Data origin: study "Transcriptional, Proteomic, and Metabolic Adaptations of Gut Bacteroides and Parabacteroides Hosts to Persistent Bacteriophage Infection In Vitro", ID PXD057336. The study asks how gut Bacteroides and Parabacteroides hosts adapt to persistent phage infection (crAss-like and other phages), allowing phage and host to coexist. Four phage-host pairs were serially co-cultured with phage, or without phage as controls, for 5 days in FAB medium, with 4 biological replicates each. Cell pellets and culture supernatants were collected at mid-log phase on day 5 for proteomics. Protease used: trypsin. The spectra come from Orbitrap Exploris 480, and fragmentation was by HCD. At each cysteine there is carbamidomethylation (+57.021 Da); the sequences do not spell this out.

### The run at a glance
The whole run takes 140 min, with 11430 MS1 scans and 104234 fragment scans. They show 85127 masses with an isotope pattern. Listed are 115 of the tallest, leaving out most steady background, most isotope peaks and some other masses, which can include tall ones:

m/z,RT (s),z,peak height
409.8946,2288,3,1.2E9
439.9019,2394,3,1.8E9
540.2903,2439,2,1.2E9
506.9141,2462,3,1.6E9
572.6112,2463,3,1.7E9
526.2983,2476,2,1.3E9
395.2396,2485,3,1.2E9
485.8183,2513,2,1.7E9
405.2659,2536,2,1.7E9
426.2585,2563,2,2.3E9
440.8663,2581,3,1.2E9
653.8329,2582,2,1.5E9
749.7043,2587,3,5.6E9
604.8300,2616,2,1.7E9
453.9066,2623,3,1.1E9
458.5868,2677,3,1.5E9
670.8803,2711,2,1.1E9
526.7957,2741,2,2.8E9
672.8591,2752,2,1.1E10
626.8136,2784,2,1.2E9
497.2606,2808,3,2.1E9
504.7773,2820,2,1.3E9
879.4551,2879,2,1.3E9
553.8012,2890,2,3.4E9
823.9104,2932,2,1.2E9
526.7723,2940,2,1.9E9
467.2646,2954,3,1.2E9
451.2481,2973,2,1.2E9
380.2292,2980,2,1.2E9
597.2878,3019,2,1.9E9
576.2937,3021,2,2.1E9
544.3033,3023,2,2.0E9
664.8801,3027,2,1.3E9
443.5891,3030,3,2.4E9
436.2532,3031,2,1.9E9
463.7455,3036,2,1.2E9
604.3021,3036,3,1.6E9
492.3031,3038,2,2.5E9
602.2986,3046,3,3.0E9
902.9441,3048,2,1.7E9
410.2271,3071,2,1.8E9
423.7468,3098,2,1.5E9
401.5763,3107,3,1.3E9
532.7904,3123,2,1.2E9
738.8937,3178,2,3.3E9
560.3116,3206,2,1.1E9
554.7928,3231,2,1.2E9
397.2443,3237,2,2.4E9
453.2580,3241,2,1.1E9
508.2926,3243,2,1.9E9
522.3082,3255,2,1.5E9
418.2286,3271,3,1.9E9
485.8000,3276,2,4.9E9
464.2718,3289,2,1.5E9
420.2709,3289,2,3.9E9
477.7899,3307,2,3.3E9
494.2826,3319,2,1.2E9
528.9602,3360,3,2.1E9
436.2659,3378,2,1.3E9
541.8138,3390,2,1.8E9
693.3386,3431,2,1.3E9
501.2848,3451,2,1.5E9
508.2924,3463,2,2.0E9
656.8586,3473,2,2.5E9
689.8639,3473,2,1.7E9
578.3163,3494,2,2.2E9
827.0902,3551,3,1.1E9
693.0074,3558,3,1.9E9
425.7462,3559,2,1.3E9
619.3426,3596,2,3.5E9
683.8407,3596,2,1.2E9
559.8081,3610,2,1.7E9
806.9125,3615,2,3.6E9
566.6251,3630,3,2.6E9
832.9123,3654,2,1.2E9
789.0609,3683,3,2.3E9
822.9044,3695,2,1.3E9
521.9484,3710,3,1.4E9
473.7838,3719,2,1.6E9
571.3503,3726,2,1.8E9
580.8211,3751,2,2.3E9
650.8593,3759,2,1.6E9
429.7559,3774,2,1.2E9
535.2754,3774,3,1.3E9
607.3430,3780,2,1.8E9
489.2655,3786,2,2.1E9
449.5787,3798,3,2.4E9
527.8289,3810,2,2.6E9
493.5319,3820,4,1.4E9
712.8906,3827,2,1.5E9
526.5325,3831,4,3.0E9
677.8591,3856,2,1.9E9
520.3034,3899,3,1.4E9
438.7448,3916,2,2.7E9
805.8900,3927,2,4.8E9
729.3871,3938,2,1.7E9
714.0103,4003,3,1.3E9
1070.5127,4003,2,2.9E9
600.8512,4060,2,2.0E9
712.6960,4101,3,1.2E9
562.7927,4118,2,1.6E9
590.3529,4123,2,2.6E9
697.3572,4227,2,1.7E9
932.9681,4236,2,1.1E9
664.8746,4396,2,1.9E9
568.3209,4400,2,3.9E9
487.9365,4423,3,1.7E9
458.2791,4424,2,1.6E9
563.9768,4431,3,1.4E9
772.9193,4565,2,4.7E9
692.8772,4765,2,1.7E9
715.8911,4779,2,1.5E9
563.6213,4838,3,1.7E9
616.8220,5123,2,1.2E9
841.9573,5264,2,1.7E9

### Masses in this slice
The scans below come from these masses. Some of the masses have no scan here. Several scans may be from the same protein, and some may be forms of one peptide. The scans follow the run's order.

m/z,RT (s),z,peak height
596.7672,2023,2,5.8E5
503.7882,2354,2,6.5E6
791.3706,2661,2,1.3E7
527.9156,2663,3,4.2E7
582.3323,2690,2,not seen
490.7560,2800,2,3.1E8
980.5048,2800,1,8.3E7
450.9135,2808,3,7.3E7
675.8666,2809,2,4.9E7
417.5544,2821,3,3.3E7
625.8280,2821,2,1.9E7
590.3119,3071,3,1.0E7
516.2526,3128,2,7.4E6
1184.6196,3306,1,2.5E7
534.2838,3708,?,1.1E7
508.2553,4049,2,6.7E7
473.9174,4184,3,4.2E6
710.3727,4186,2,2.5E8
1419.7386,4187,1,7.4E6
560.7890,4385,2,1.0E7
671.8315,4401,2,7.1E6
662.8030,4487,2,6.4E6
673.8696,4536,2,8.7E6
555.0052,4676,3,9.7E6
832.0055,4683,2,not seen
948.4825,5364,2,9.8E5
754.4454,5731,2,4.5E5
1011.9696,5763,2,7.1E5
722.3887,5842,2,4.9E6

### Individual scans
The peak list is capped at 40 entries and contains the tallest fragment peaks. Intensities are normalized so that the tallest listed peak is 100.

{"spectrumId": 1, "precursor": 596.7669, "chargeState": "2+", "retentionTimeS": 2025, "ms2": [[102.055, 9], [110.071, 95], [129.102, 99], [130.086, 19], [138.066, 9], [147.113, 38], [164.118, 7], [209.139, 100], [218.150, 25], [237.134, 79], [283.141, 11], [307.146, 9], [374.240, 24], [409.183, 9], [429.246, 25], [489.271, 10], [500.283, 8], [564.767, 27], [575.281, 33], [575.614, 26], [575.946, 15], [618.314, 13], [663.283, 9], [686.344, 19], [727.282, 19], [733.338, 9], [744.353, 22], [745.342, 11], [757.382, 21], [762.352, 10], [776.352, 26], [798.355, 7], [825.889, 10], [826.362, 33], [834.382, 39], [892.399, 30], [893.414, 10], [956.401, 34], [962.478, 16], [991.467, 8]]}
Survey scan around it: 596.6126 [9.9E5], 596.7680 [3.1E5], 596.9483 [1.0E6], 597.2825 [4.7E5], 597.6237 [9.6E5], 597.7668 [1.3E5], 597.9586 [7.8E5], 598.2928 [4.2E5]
Assigned peaks: 110.07 H immonium; 129.10 y1-H2O+; 130.09 y1-NH3+; 147.11 y1+; 209.14 a2+; 237.13 b2+; 307.15 y2+; 564.77 precursor-CH4SO++; 892.40 y8-CH4SO+; 956.40 y8+; 991.47 y9-CH4SO+
Sequence: HVSM(ox)IACACK (fairly confident)

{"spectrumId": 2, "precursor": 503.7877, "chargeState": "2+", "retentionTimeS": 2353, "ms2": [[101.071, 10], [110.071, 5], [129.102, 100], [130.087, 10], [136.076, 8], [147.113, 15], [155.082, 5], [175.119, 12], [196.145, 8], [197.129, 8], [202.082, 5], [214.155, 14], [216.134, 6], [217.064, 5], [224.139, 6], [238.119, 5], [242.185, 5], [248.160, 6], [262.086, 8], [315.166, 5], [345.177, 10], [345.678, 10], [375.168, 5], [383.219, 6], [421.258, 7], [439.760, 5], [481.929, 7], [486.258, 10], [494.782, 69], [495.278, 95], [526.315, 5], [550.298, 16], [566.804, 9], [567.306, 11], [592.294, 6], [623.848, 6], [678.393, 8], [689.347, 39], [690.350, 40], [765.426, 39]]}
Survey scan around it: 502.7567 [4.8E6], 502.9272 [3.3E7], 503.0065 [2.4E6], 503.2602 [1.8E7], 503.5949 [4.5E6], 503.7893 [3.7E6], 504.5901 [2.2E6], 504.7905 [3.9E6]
Assigned peaks: 101.07 a1+; 175.12 y1+; 214.16 a2+; 216.13 int. SK; 224.14 b2-H2O+; 345.18 int. SKE; 383.22 y6++; 421.26 y3+; 439.76 y7++; 494.78 precursor-H2O++; 495.28 precursor-NH3++; 550.30 y4+; 678.39 y5+; 765.43 y6+
Sequence: QLSKEFVR (confident)

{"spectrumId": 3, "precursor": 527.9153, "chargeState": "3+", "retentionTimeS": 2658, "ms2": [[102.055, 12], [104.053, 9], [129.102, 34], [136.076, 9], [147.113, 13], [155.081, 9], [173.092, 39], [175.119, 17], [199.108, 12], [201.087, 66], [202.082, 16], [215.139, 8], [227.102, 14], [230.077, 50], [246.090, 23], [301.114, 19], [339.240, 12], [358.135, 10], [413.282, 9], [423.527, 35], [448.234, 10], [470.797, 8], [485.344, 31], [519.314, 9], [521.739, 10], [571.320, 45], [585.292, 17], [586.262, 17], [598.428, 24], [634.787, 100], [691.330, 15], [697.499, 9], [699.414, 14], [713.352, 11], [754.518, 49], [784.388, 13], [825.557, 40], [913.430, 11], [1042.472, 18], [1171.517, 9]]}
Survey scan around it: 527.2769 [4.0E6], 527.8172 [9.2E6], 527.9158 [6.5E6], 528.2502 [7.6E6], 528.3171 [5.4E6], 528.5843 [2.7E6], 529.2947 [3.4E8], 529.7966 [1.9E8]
Assigned peaks: 102.06 E immonium; 173.09 a2+; 175.12 y1+; 199.11 int. PE-CO; 201.09 b2+; 227.10 int. PE; 423.53 y10+++; 448.23 y3+; 521.74 y8++; 585.29 y4+; 586.26 y9++; 634.79 y10++; 691.33 y11++; 713.35 y5+; 784.39 y6+; 913.43 y7+; 1042.47 y8+; 1171.52 y9+
Sequence: AELPEEEAQHCIR (confident)
Further peaks fit a co-eluting peptide: NDAGVLPLKK (2+), giving 147.11 y1+; 230.08 b2+; 301.11 b3+; 358.14 b4+; 485.34 y4+; 598.43 y5+; 697.50 y6+; 754.52 y7+; 825.56 y8+

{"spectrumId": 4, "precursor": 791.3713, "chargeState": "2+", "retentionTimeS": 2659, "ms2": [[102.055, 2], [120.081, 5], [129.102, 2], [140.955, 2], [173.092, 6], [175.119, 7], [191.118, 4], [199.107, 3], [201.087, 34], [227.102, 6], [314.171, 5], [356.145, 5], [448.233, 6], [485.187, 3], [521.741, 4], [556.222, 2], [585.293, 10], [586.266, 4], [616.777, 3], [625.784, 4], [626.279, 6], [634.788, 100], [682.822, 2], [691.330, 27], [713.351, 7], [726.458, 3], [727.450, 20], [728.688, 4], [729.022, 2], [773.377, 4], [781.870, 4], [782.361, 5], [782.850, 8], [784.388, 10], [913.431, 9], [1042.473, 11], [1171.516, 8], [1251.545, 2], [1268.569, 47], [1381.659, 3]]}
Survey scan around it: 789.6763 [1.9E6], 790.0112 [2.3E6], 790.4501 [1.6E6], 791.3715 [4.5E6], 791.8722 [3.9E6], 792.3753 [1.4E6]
Same neutral mass as scan 3, at another charge and at about the same time. The peaks in common include scan 3's y6+, y7+, y8+, y8++, y9+, y9++, y10++ and y11++.
Assigned peaks: 102.06 E immonium; 173.09 a2+; 175.12 y1+; 199.11 int. PE-CO; 201.09 b2+; 227.10 int. PE; 314.17 b3+; 356.15 int. PEE; 448.23 y3+; 485.19 int. PEEE; 521.74 y8++; 556.22 int. PEEEA; 585.29 y4+; 586.27 y9++; 625.78 y10-H2O++; 626.28 y10-NH3++; 634.79 y10++; 682.82 y11-NH3++; 691.33 y11++; 713.35 y5+; 782.36 precursor-H2O++; 782.85 precursor-NH3++; 784.39 y6+; 913.43 y7+; 1042.47 y8+; 1171.52 y9+; 1251.55 y10-NH3+; 1268.57 y10+; 1381.66 y11+
Sequence: AELPEEEAQHCIR (confident)

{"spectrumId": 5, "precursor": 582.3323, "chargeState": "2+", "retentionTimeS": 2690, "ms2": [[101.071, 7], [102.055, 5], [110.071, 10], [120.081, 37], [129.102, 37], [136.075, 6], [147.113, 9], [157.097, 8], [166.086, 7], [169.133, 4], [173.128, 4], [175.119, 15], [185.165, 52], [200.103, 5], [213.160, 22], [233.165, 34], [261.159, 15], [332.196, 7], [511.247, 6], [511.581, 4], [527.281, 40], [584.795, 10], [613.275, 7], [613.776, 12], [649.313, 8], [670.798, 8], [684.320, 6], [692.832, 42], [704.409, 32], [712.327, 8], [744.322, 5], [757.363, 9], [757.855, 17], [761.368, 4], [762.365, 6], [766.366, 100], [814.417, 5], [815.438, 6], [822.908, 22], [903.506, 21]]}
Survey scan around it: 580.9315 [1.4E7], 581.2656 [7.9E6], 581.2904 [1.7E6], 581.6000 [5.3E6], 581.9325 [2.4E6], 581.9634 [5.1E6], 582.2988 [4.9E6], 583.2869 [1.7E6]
Assigned peaks: 101.07 Q immonium; 120.08 F immonium; 129.10 y1-H2O+; 147.11 y1+; 233.17 a2+; 261.16 b2+; 332.20 b3+; 704.41 y6+; 815.44 b7-NH3+; 903.51 y8+
Sequence: FIAQPFKGQK (fairly confident)

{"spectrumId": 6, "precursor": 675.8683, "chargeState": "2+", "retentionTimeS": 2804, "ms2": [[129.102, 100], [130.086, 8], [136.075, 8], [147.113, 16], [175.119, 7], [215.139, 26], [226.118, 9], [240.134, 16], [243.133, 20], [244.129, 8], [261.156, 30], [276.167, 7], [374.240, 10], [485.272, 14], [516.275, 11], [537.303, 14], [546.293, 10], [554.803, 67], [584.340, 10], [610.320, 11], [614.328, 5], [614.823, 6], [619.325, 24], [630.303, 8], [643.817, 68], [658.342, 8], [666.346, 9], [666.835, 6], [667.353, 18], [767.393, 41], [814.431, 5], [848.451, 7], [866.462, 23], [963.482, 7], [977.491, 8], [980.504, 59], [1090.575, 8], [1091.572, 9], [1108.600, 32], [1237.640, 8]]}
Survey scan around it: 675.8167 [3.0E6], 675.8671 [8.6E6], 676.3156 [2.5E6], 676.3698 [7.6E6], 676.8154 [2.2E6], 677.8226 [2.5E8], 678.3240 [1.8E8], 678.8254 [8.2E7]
Assigned peaks: 129.10 y1-H2O+; 130.09 y1-NH3+; 136.08 Y immonium; 147.11 y1+; 215.14 a2+; 243.13 b2+; 244.13 y2-NH3+; 261.16 y2+; 374.24 y3+; 485.27 b4+; 537.30 y4+; 546.29 y9-NH3++; 554.80 y9++; 584.34 b5+; 610.32 y10-H2O++; 619.33 y10++; 666.35 y5+; 667.35 precursor-NH3++; 767.39 y6+; 814.43 b7+; 848.45 y7-H2O+; 866.46 y7+; 963.48 y8-NH3+; 977.49 b8+; 980.50 y8+; 1090.58 b9+; 1091.57 y9-NH3+; 1108.60 y9+; 1237.64 y10+
Sequence: IEKNVTEYLNK (confident)

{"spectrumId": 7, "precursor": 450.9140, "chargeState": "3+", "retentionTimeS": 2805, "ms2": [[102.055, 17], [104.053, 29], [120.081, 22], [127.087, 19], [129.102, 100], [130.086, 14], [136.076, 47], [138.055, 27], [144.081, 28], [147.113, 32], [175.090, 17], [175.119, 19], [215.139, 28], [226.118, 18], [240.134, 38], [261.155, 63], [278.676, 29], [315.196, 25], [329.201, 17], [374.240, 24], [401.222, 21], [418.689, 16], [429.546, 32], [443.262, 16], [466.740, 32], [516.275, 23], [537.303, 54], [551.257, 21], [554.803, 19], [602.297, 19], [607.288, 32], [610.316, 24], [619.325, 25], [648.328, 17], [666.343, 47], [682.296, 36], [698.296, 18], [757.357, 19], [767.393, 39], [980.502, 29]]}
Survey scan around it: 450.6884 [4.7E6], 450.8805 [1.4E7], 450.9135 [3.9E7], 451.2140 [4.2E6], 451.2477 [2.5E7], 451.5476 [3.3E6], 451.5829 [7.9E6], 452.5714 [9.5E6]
Same neutral mass as scan 6, at another charge and at about the same time. Shared peaks include scan 6's y2+, y3+, y4+, y5+, y6+, y8+, y9++ and y10++.
Assigned peaks: 102.06 E immonium; 129.10 y1-H2O+; 130.09 y1-NH3+; 136.08 Y immonium; 147.11 y1+; 215.14 a2+; 261.16 y2+; 374.24 y3+; 443.26 int. KNVT; 537.30 y4+; 554.80 y9++; 610.32 y10-H2O++; 619.33 y10++; 666.34 y5+; 767.39 y6+; 980.50 y8+
Sequence: IEKNVTEYLNK (confident)

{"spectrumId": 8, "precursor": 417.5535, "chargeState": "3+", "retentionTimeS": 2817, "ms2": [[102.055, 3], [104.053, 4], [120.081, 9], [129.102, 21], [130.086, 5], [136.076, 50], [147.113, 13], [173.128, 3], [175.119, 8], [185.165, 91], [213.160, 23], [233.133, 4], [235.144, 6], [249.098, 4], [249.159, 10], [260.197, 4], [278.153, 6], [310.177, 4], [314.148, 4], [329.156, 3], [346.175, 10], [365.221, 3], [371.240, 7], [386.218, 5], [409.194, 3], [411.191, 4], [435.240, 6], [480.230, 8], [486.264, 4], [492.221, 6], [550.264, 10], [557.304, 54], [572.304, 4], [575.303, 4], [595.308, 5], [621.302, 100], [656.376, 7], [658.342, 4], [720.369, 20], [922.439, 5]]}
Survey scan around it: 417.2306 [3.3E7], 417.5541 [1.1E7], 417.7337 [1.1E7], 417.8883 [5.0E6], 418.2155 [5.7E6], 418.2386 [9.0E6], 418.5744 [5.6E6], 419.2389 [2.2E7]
Assigned peaks: 102.06 E immonium; 104.05 M immonium; 129.10 y1-H2O+; 130.09 y1-NH3+; 147.11 y1+; 173.13 a2+; 278.15 y2+; 386.22 b7++; 409.19 y3+; 480.23 y4+; 658.34 b6+; 922.44 y8+
Sequence: VTKEEAIAMMK (fairly confident)
Further peaks fit a co-eluting peptide: LVADM(ox)IR (2+), giving 175.12 y1+; 213.16 b2+; 435.24 y3+; 550.26 y4+; 621.30 y5+; 720.37 y6+

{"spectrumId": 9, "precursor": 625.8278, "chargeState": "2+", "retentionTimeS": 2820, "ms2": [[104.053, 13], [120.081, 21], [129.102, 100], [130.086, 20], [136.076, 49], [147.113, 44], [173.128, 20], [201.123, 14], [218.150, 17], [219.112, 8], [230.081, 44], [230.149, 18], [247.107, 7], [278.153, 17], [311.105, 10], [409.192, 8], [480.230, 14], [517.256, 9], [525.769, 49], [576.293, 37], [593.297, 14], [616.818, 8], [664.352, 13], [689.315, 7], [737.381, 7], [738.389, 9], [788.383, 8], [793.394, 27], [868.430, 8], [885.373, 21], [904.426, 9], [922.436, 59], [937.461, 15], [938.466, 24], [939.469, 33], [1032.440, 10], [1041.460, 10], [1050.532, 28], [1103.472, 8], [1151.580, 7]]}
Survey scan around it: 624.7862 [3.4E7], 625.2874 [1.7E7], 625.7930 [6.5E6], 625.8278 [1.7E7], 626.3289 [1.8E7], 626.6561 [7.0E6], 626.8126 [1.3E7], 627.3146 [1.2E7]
The same neutral mass as scan 8, in a different charge state and at about the same time. Shared peaks include scan 8's y1+, y2+, y3+, y4+ and y8+.
Assigned peaks: 104.05 M immonium; 129.10 y1-H2O+; 130.09 y1-NH3+; 147.11 y1+; 173.13 a2+; 201.12 b2+; 230.15 int. TK; 278.15 y2+; 409.19 y3+; 480.23 y4+; 517.26 y9-NH3++; 525.77 y9++; 576.29 y10++; 616.82 precursor-H2O++; 664.35 y6+; 793.39 y7+; 904.43 y8-H2O+; 922.44 y8+; 1050.53 y9+; 1151.58 y10+
Sequence: VTKEEAIAMMK (confident)

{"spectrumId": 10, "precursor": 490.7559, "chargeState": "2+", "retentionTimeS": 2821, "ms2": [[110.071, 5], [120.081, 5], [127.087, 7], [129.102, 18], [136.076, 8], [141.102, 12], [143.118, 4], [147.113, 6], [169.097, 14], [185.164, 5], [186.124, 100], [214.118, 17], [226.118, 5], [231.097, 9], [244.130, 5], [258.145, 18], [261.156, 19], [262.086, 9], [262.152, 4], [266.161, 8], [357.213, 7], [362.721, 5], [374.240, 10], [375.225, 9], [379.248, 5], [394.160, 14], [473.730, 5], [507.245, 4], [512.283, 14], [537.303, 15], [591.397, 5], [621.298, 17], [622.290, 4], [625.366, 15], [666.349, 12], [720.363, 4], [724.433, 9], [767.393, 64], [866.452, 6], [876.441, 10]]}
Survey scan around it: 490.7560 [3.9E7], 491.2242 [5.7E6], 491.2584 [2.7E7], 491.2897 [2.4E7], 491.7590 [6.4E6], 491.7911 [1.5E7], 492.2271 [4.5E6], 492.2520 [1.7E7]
Compared with scan 7, this peptide measures about 370.22 Da lighter. Recurring here: scan 7's y1+, y2+, y3+, y4+, y5+ and y6+.
Assigned peaks: 129.10 y1-H2O+; 136.08 Y immonium; 147.11 y1+; 186.12 a2+; 214.12 b2+; 231.10 int. TE; 244.13 y2-NH3+; 261.16 y2+; 357.21 y3-NH3+; 374.24 y3+; 394.16 int. TEY; 507.25 int. TEYL; 537.30 y4+; 666.35 y5+; 720.36 b6+; 767.39 y6+
Sequence: NVTEYLNK (confident)
Further peaks fit a co-eluting peptide: SGLVIHKLD (2+), giving 258.15 b3+; 375.23 y3+; 512.28 y4+; 625.37 y5+; 724.43 y6+

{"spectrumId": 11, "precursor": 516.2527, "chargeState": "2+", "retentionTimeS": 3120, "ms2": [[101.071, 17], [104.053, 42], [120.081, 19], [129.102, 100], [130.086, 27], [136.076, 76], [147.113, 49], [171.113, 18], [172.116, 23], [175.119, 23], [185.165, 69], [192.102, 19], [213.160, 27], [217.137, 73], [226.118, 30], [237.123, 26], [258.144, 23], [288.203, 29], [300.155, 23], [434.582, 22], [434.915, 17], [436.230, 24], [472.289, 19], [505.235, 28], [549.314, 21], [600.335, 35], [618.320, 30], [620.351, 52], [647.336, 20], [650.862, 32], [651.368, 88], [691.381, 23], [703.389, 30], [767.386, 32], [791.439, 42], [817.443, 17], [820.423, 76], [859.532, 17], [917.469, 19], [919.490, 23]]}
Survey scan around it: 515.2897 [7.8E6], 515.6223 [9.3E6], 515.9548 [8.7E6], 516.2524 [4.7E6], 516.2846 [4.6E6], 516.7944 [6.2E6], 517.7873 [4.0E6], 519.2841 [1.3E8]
Assigned peaks: 104.05 M immonium; 120.08 F immonium; 136.08 Y immonium; 175.12 y1+; 237.12 a2+; 436.23 y3+; 549.31 y4+; 620.35 y5+; 703.39 y6-CH4SO+; 767.39 y6+
Sequence: YTM(ox)ALFNR (confident)

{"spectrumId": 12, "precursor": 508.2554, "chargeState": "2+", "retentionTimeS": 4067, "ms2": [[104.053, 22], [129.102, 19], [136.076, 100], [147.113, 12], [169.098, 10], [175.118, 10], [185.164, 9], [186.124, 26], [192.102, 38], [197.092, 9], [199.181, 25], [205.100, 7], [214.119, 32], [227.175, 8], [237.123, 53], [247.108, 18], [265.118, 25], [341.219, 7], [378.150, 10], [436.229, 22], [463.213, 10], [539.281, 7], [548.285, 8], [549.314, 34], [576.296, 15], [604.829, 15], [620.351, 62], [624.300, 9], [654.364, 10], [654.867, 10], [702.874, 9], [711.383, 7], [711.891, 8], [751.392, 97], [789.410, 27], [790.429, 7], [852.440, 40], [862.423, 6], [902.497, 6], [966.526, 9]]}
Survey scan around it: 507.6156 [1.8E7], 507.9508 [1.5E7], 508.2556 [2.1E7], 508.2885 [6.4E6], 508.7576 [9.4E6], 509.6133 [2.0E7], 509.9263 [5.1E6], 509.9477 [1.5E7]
Relative to scan 11, this peptide measures about 15.99 Da lighter. Shared peaks include scan 11's y1+, y3+, y4+ and y5+. Shifted by that mass: that scan's y6+ to 751.39.
Assigned peaks: 104.05 M immonium; 136.08 Y immonium; 175.12 y1+; 237.12 a2+; 247.11 b2-H2O+; 265.12 b2+; 378.15 b3-H2O+; 436.23 y3+; 549.31 y4+; 620.35 y5+; 751.39 y6+; 852.44 y7+
Sequence: YTMALFNR (confident)
Further peaks fit a co-eluting peptide: IINVLGSDGK (2+), giving 147.11 y1+; 227.18 b2+; 341.22 b3+; 463.21 y5+; 576.30 y6+; 789.41 y8+; 902.50 y9+

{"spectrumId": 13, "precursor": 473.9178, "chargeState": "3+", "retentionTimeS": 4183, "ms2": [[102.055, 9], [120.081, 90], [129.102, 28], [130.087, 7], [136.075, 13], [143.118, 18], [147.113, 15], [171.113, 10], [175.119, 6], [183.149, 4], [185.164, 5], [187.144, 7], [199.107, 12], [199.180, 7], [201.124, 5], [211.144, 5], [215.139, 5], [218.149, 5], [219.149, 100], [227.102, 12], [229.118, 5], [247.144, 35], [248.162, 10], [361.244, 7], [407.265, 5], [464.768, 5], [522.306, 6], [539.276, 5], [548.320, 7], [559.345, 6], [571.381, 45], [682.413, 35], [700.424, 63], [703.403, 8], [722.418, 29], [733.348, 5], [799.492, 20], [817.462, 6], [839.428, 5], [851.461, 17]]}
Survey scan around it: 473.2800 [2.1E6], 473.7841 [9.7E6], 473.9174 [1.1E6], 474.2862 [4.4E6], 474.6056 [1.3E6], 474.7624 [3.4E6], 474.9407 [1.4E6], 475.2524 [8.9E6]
Assigned peaks: 102.06 E immonium; 129.10 y1-H2O+; 130.09 y1-NH3+; 136.08 Y immonium; 143.12 a2+; 147.11 y1+; 171.11 b2+; 539.28 y9++; 559.35 y5+
Sequence: GLATPEEYAVLEK (confident)
Further peaks fit a co-eluting peptide: FVEPLITK (2+), giving 247.14 b2+; 248.16 y2+; 361.24 y3+; 571.38 y5+; 700.42 y6+; 799.49 y7+

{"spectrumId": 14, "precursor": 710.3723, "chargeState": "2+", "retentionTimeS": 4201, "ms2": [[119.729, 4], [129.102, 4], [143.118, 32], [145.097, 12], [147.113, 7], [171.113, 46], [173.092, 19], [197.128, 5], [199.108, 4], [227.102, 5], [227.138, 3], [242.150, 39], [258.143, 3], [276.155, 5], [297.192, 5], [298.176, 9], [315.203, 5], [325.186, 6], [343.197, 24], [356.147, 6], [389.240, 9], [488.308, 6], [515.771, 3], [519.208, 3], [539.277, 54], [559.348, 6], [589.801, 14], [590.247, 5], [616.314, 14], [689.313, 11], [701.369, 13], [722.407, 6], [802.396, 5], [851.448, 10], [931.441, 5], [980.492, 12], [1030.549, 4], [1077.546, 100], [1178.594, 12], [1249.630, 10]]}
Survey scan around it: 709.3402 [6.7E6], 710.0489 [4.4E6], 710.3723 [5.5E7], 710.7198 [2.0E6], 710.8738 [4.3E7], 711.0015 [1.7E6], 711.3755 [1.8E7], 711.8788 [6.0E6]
Same neutral mass as scan 13, at another charge and at about the same time. Shared peaks include that scan's b2+, y1+, y5+ and y9++.
Assigned peaks: 129.10 y1-H2O+; 143.12 a2+; 145.10 int. AT-CO; 147.11 y1+; 171.11 b2+; 173.09 int. AT; 199.11 int. TP; 227.10 int. PE; 242.15 b3+; 258.14 y2-H2O+; 276.16 y2+; 315.20 a4+; 325.19 b4-H2O+; 343.20 b4+; 356.15 int. PEE; 389.24 y3+; 488.31 y4+; 519.21 int. PEEY; 539.28 y9++; 559.35 y5+; 589.80 y10++; 590.25 int. PEEYA; 616.31 y11-H2O++; 689.31 int. PEEYAV; 701.37 precursor-H2O++; 722.41 y6+; 851.45 y7+; 980.49 y8+; 1077.55 y9+; 1178.59 y10+; 1249.63 y11+
Sequence: GLATPEEYAVLEK (confident)

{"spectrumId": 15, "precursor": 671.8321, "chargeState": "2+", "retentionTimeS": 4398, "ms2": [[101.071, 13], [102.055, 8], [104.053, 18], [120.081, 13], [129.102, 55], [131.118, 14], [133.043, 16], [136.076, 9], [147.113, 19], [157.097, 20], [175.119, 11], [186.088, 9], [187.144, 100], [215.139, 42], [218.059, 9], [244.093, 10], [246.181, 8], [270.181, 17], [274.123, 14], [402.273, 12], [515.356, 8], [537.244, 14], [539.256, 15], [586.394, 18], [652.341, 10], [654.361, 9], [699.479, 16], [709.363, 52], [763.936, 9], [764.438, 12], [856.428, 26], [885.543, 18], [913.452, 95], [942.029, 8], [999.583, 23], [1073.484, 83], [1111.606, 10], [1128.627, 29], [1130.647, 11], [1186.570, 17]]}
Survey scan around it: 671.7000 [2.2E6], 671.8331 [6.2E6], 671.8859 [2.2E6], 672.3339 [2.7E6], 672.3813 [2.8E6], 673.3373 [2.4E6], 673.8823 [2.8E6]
Assigned peaks: 120.08 F immonium; 129.10 a2+; 133.04 C(cam) immonium; 136.08 Y immonium; 157.10 b2+; 175.12 y1+; 218.06 int. CG; 270.18 b3+; 274.12 int. IC; 537.24 y9++; 539.26 y4+; 652.34 y5+; 709.36 y6+; 856.43 y7+; 913.45 y8+; 1073.48 y9+; 1186.57 y10+
Sequence: GVICGFGLNSYR (confident)
Further peaks fit a co-eluting peptide: TLENGEIALGVVK (2+), giving 147.11 y1+; 215.14 b2+; 246.18 y2+; 402.27 y4+; 515.36 y5+; 586.39 y6+; 699.48 y7+; 885.54 y9+; 999.58 y10+; 1128.63 y11+

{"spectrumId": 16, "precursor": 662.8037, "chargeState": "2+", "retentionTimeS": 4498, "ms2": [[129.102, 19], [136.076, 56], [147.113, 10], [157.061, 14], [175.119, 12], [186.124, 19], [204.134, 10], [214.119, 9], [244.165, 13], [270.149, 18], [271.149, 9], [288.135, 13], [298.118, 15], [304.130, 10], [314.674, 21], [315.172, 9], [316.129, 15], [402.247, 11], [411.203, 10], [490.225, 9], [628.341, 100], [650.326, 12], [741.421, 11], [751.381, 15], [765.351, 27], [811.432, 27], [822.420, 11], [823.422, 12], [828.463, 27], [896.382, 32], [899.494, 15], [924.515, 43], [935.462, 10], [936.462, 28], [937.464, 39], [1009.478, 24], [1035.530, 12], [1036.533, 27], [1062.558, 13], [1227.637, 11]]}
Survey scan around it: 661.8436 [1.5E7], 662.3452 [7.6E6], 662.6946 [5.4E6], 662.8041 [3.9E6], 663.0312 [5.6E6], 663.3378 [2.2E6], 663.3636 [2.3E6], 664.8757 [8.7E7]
Assigned peaks: 129.10 y1-H2O+; 147.11 y1+; 186.12 y2-H2O+; 204.13 y2+; 288.14 a2+; 298.12 b2-H2O+; 316.13 b2+; 411.20 b3-H2O+; 650.33 y6+; 765.35 y7+; 1009.48 y9+
Sequence: EWLMDNGFQGK (confident)
Further peaks fit a co-eluting peptide: KLSPENAAIYASLPEGVAR (3+), giving 175.12 y1+; 402.25 y4+; 628.34 y6+; 741.42 y7+; 811.43 b8+; 828.46 y8+; 899.49 y9+; 924.52 b9+; 1062.56 y10+

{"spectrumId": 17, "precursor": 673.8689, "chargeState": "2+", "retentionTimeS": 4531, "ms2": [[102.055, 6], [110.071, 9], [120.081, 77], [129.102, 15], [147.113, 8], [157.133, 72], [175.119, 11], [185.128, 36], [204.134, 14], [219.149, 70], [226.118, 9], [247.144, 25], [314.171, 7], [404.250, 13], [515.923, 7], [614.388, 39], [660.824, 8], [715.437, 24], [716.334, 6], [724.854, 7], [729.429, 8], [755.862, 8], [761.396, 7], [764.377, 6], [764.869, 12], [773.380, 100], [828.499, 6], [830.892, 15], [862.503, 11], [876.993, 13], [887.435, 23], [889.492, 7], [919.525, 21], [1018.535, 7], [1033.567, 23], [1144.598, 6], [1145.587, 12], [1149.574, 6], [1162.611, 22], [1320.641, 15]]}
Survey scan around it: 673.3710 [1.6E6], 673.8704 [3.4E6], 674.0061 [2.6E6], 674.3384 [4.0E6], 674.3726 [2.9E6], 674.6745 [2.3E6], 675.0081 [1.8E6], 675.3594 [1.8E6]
Assigned peaks: 102.06 E immonium; 120.08 F immonium; 129.10 y1-H2O+; 147.11 y1+; 157.13 a2+; 185.13 b2+; 204.13 y2+; 314.17 b3+; 404.25 y4+; 614.39 y6+; 715.44 y7+; 862.50 y8+; 919.53 y9+; 1033.57 y10+; 1144.60 y11-H2O+; 1145.59 y11-NH3+; 1162.61 y11+
Sequence: AIENGFTPISLGK (confident)
Further peaks fit a co-eluting peptide: FVLDPQGNMEKENLMVR (3+), giving 175.12 y1+; 247.14 b2+; 761.40 y6+; 889.49 y7+; 1018.54 y8+; 1149.57 y9+; 1320.64 y11+

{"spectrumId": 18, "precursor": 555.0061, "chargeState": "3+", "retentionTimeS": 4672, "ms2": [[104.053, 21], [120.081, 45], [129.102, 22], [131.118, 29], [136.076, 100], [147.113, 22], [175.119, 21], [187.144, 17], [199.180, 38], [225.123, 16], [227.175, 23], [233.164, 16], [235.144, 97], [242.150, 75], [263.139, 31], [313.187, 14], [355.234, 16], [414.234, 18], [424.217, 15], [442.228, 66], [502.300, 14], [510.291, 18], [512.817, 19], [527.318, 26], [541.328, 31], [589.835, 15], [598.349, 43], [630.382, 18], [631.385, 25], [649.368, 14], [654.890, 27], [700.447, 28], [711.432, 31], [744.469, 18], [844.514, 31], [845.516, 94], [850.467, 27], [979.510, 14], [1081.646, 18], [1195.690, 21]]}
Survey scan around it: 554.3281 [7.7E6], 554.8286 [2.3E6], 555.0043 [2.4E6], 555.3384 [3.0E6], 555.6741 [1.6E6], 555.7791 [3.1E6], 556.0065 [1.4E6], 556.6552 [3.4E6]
Assigned peaks: 175.12 y1+; 225.12 b2-NH3+; 242.15 b2+; 355.23 b3+; 512.82 y9++; 541.33 y10++; 589.84 y11-NH3++; 598.35 y11++; 654.89 y12++; 700.45 y6+; 711.43 y13++; 1081.65 y10+; 1195.69 y11+
Sequence: IQIINGPNINLLGKR (leaning); or IQIINGPNLNLLGKR (doubtful)
Mass alone cannot separate the I and L versions.

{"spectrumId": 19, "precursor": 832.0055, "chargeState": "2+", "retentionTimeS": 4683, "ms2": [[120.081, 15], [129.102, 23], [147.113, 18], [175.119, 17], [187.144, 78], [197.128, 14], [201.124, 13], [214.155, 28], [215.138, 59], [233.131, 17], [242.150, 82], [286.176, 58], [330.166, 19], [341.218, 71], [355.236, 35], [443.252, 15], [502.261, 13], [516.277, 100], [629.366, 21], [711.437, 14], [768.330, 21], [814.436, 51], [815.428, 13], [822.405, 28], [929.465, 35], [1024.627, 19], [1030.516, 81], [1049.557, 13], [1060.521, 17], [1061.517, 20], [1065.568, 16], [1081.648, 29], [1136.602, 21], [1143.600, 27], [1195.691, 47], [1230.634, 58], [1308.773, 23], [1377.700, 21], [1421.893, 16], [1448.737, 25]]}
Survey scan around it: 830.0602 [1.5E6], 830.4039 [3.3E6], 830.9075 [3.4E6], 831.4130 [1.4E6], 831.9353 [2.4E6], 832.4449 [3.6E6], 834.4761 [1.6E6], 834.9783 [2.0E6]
Assigned peaks: 175.12 y1+; 214.16 a2+; 242.15 b2+; 341.22 int. IIN; 355.24 b3+; 711.44 y13++; 1024.63 y9+; 1081.65 y10+; 1195.69 y11+; 1308.77 y12+
Sequence: IQIINGPNINLLGKR (leaning); or IQIINGPNLNLLGKR (doubtful)
Mass alone cannot separate the I and L versions.
Further peaks fit a co-eluting peptide: TIAFSITDGQLPSNAK (2+), giving 147.11 y1+; 215.14 b2+; 286.18 b3+; 516.28 y5+; 629.37 y6+; 814.44 y8+; 929.47 y9+; 1030.52 y10+; 1143.60 y11+; 1230.63 y12+; 1377.70 y13+; 1448.74 y14+

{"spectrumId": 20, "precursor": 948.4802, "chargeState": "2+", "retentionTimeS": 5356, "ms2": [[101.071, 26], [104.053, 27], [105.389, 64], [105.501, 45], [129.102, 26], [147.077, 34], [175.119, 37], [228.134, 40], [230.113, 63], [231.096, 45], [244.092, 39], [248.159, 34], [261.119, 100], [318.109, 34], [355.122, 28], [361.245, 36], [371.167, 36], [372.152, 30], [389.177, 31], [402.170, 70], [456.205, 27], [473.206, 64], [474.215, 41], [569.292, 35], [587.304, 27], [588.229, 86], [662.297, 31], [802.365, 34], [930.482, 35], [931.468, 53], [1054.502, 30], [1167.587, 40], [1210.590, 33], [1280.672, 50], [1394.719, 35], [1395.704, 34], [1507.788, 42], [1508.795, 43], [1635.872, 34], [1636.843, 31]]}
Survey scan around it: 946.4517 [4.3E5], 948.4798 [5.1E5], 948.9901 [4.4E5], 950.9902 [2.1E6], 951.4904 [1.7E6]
Assigned peaks: 101.07 Q immonium; 147.08 y1+; 228.13 int. LN; 231.10 b2+; 244.09 y2-NH3+; 261.12 y2+; 371.17 y3-H2O+; 372.15 y3-NH3+; 389.18 y3+; 456.21 b5-H2O+; 474.22 b5+; 569.29 b6-H2O+; 587.30 b6+; 1054.50 b10+; 1167.59 b11+; 1210.59 y10+; 1280.67 b12+; 1394.72 b13+; 1507.79 b14+; 1508.80 b14+ iso1; 1635.87 b15+
Sequence: TETAALVACHILNLQNQ (fairly confident)

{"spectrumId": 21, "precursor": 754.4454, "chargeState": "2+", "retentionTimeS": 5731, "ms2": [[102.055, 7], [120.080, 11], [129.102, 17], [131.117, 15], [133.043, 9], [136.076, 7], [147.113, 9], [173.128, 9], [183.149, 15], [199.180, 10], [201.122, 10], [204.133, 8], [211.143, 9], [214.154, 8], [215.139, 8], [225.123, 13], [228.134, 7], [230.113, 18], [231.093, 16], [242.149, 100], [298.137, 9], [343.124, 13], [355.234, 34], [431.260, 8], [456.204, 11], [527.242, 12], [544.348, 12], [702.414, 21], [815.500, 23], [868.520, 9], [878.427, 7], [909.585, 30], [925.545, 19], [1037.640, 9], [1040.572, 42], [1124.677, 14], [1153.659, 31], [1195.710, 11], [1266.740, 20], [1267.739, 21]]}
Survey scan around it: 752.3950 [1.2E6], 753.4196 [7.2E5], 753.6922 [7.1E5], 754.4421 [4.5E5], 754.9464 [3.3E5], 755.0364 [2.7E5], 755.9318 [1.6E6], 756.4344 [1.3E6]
Assigned peaks: 129.10 y1-H2O+; 147.11 y1+; 204.13 y2+; 214.15 a2+; 225.12 b2-NH3+; 228.13 int. NI; 242.15 b2+; 355.23 b3+; 544.35 y5+; 868.52 y8+; 925.55 y9+; 1040.57 y10+; 1153.66 y11+; 1266.74 y12+; 1267.74 y12+ iso1
Sequence: IQIIN(deam)GPNINLLGK (tentative); or IQIIN(deam)GPNLNLLGK (tentative)
Mass alone cannot separate the I and L versions.

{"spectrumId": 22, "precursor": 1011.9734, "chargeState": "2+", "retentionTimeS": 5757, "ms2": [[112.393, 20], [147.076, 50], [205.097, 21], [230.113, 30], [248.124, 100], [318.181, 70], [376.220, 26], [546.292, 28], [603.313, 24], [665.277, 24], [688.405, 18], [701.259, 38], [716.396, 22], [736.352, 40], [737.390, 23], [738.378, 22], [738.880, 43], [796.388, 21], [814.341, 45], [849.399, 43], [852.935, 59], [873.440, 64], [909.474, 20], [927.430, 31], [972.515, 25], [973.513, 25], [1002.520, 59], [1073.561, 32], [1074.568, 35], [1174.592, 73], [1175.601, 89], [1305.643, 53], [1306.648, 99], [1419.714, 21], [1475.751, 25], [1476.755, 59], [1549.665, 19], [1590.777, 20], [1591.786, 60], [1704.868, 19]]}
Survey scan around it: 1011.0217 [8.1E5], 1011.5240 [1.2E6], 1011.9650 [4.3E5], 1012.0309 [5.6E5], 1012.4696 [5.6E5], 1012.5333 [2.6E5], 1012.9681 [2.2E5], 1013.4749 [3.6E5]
Assigned peaks: 147.08 y1+; 230.11 y2-H2O+; 248.12 y2+; 665.28 b6+; 849.40 b8+; 1549.67 b14+
Sequence: ISGDYELAPDETEEIITQ (fairly confident)
Further peaks fit a co-eluting peptide: FGILDGLMTTVHSTTATQK (2+), giving 205.10 b2+; 318.18 b3+; 376.22 y3+; 546.29 b5+; 603.31 b6+; 716.40 b7+; 873.44 y8+; 972.52 y9+; 1073.56 y10+; 1305.64 y12+; 1475.75 y14+; 1590.78 y15+

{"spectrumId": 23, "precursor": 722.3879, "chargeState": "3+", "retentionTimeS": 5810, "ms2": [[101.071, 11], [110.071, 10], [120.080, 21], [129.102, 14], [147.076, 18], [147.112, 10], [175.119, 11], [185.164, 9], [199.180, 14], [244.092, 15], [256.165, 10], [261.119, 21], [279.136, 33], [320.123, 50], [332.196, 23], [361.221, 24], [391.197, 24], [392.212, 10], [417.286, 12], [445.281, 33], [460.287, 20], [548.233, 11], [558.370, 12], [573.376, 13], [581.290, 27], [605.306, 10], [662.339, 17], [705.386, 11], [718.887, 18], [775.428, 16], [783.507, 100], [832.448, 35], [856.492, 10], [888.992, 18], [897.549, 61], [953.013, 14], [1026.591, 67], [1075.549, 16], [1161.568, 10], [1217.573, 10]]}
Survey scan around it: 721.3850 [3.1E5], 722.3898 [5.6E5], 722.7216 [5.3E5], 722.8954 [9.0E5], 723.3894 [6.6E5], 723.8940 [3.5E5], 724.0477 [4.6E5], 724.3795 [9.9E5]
Against scan 20, the neutral mass is about 269.20 Da heavier. Recurring here: that scan's y1+ and y2+. Moved by the same mass: scan 20's b6+ to 856.49 (b8+ here).
Assigned peaks: 101.07 Q immonium; 110.07 H immonium; 147.08 y1+; 244.09 y2-NH3+; 256.17 int. AAL; 261.12 y2+; 662.34 b12++; 718.89 b13++; 775.43 b14++; 832.45 b15++; 856.49 b8+; 888.99 b16++; 953.01 b17++; 1026.59 b10+
Sequence: LRTETAALVACHILNLQNQ (confident)

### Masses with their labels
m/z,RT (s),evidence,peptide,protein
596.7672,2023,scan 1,HVSM(ox)IACACK,aroQ
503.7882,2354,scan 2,QLSKEFVR,purC
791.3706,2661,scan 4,AELPEEEAQHCIR,rsmE
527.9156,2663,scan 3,AELPEEEAQHCIR,rsmE
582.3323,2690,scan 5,FIAQPFKGQK,rsmE
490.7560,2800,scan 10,NVTEYLNK,purC
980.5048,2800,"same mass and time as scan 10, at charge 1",NVTEYLNK,purC
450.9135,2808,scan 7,IEKNVTEYLNK,purC
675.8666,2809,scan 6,IEKNVTEYLNK,purC
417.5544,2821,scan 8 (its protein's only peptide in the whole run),VTKEEAIAMMK,Transcriptional regulator (A0A412YIE3) (rests on one peptide)
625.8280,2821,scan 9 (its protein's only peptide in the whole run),VTKEEAIAMMK,Transcriptional regulator (A0A412YIE3) (rests on one peptide)
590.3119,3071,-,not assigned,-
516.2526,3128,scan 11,YTM(ox)ALFNR,purC
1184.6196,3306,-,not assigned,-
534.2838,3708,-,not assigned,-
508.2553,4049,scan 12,YTMALFNR,purC
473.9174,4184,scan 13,GLATPEEYAVLEK,purC
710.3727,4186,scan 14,GLATPEEYAVLEK,purC
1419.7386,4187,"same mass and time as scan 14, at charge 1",GLATPEEYAVLEK,purC
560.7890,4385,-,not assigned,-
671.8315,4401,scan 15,GVICGFGLNSYR,aroQ
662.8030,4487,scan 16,EWLMDNGFQGK,purC
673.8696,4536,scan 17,AIENGFTPISLGK,rsmE
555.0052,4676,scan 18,IQIINGPNINLLGKR (I or L uncertain),aroQ
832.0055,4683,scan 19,IQIINGPNINLLGKR (I or L uncertain),aroQ
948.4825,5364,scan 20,TETAALVACHILNLQNQ,rsmE
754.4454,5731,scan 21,IQIIN(deam)GPNINLLGK (I or L uncertain),aroQ
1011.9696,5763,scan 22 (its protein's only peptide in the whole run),ISGDYELAPDETEEIITQ,3'-5' exonuclease domain-containing protein 2 (A0A4Q5HES2) (rests on one peptide)
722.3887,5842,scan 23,LRTETAALVACHILNLQNQ,rsmE

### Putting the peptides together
- Scans 1, 15, 18, 19 and 21: 4 peptides of 3-dehydroquinate dehydratase (aroQ, A0A412XQX2, Bacteroides intestinalis). These scans cover residues 3-17 and 109-130 of its 141 residues.
- Scans 2, 6, 7, 10, 11, 12, 13, 14 and 16: 6 peptides of Phosphoribosylaminoimidazole-succinocarboxamide synthase (purC, A0A139LFQ4, Bacteroides intestinalis). These scans cover residues 179-199, 257-275 and 319-329 of its 329 residues.
- Scans 3, 4, 5, 17, 20 and 23: 5 peptides of Ribosomal RNA small subunit methyltransferase E (rsmE, A0A6N2WQ11, Bacteroides intestinalis). These scans cover residues 13-25, 149-158, 199-211 and 214-232 of its 232 residues.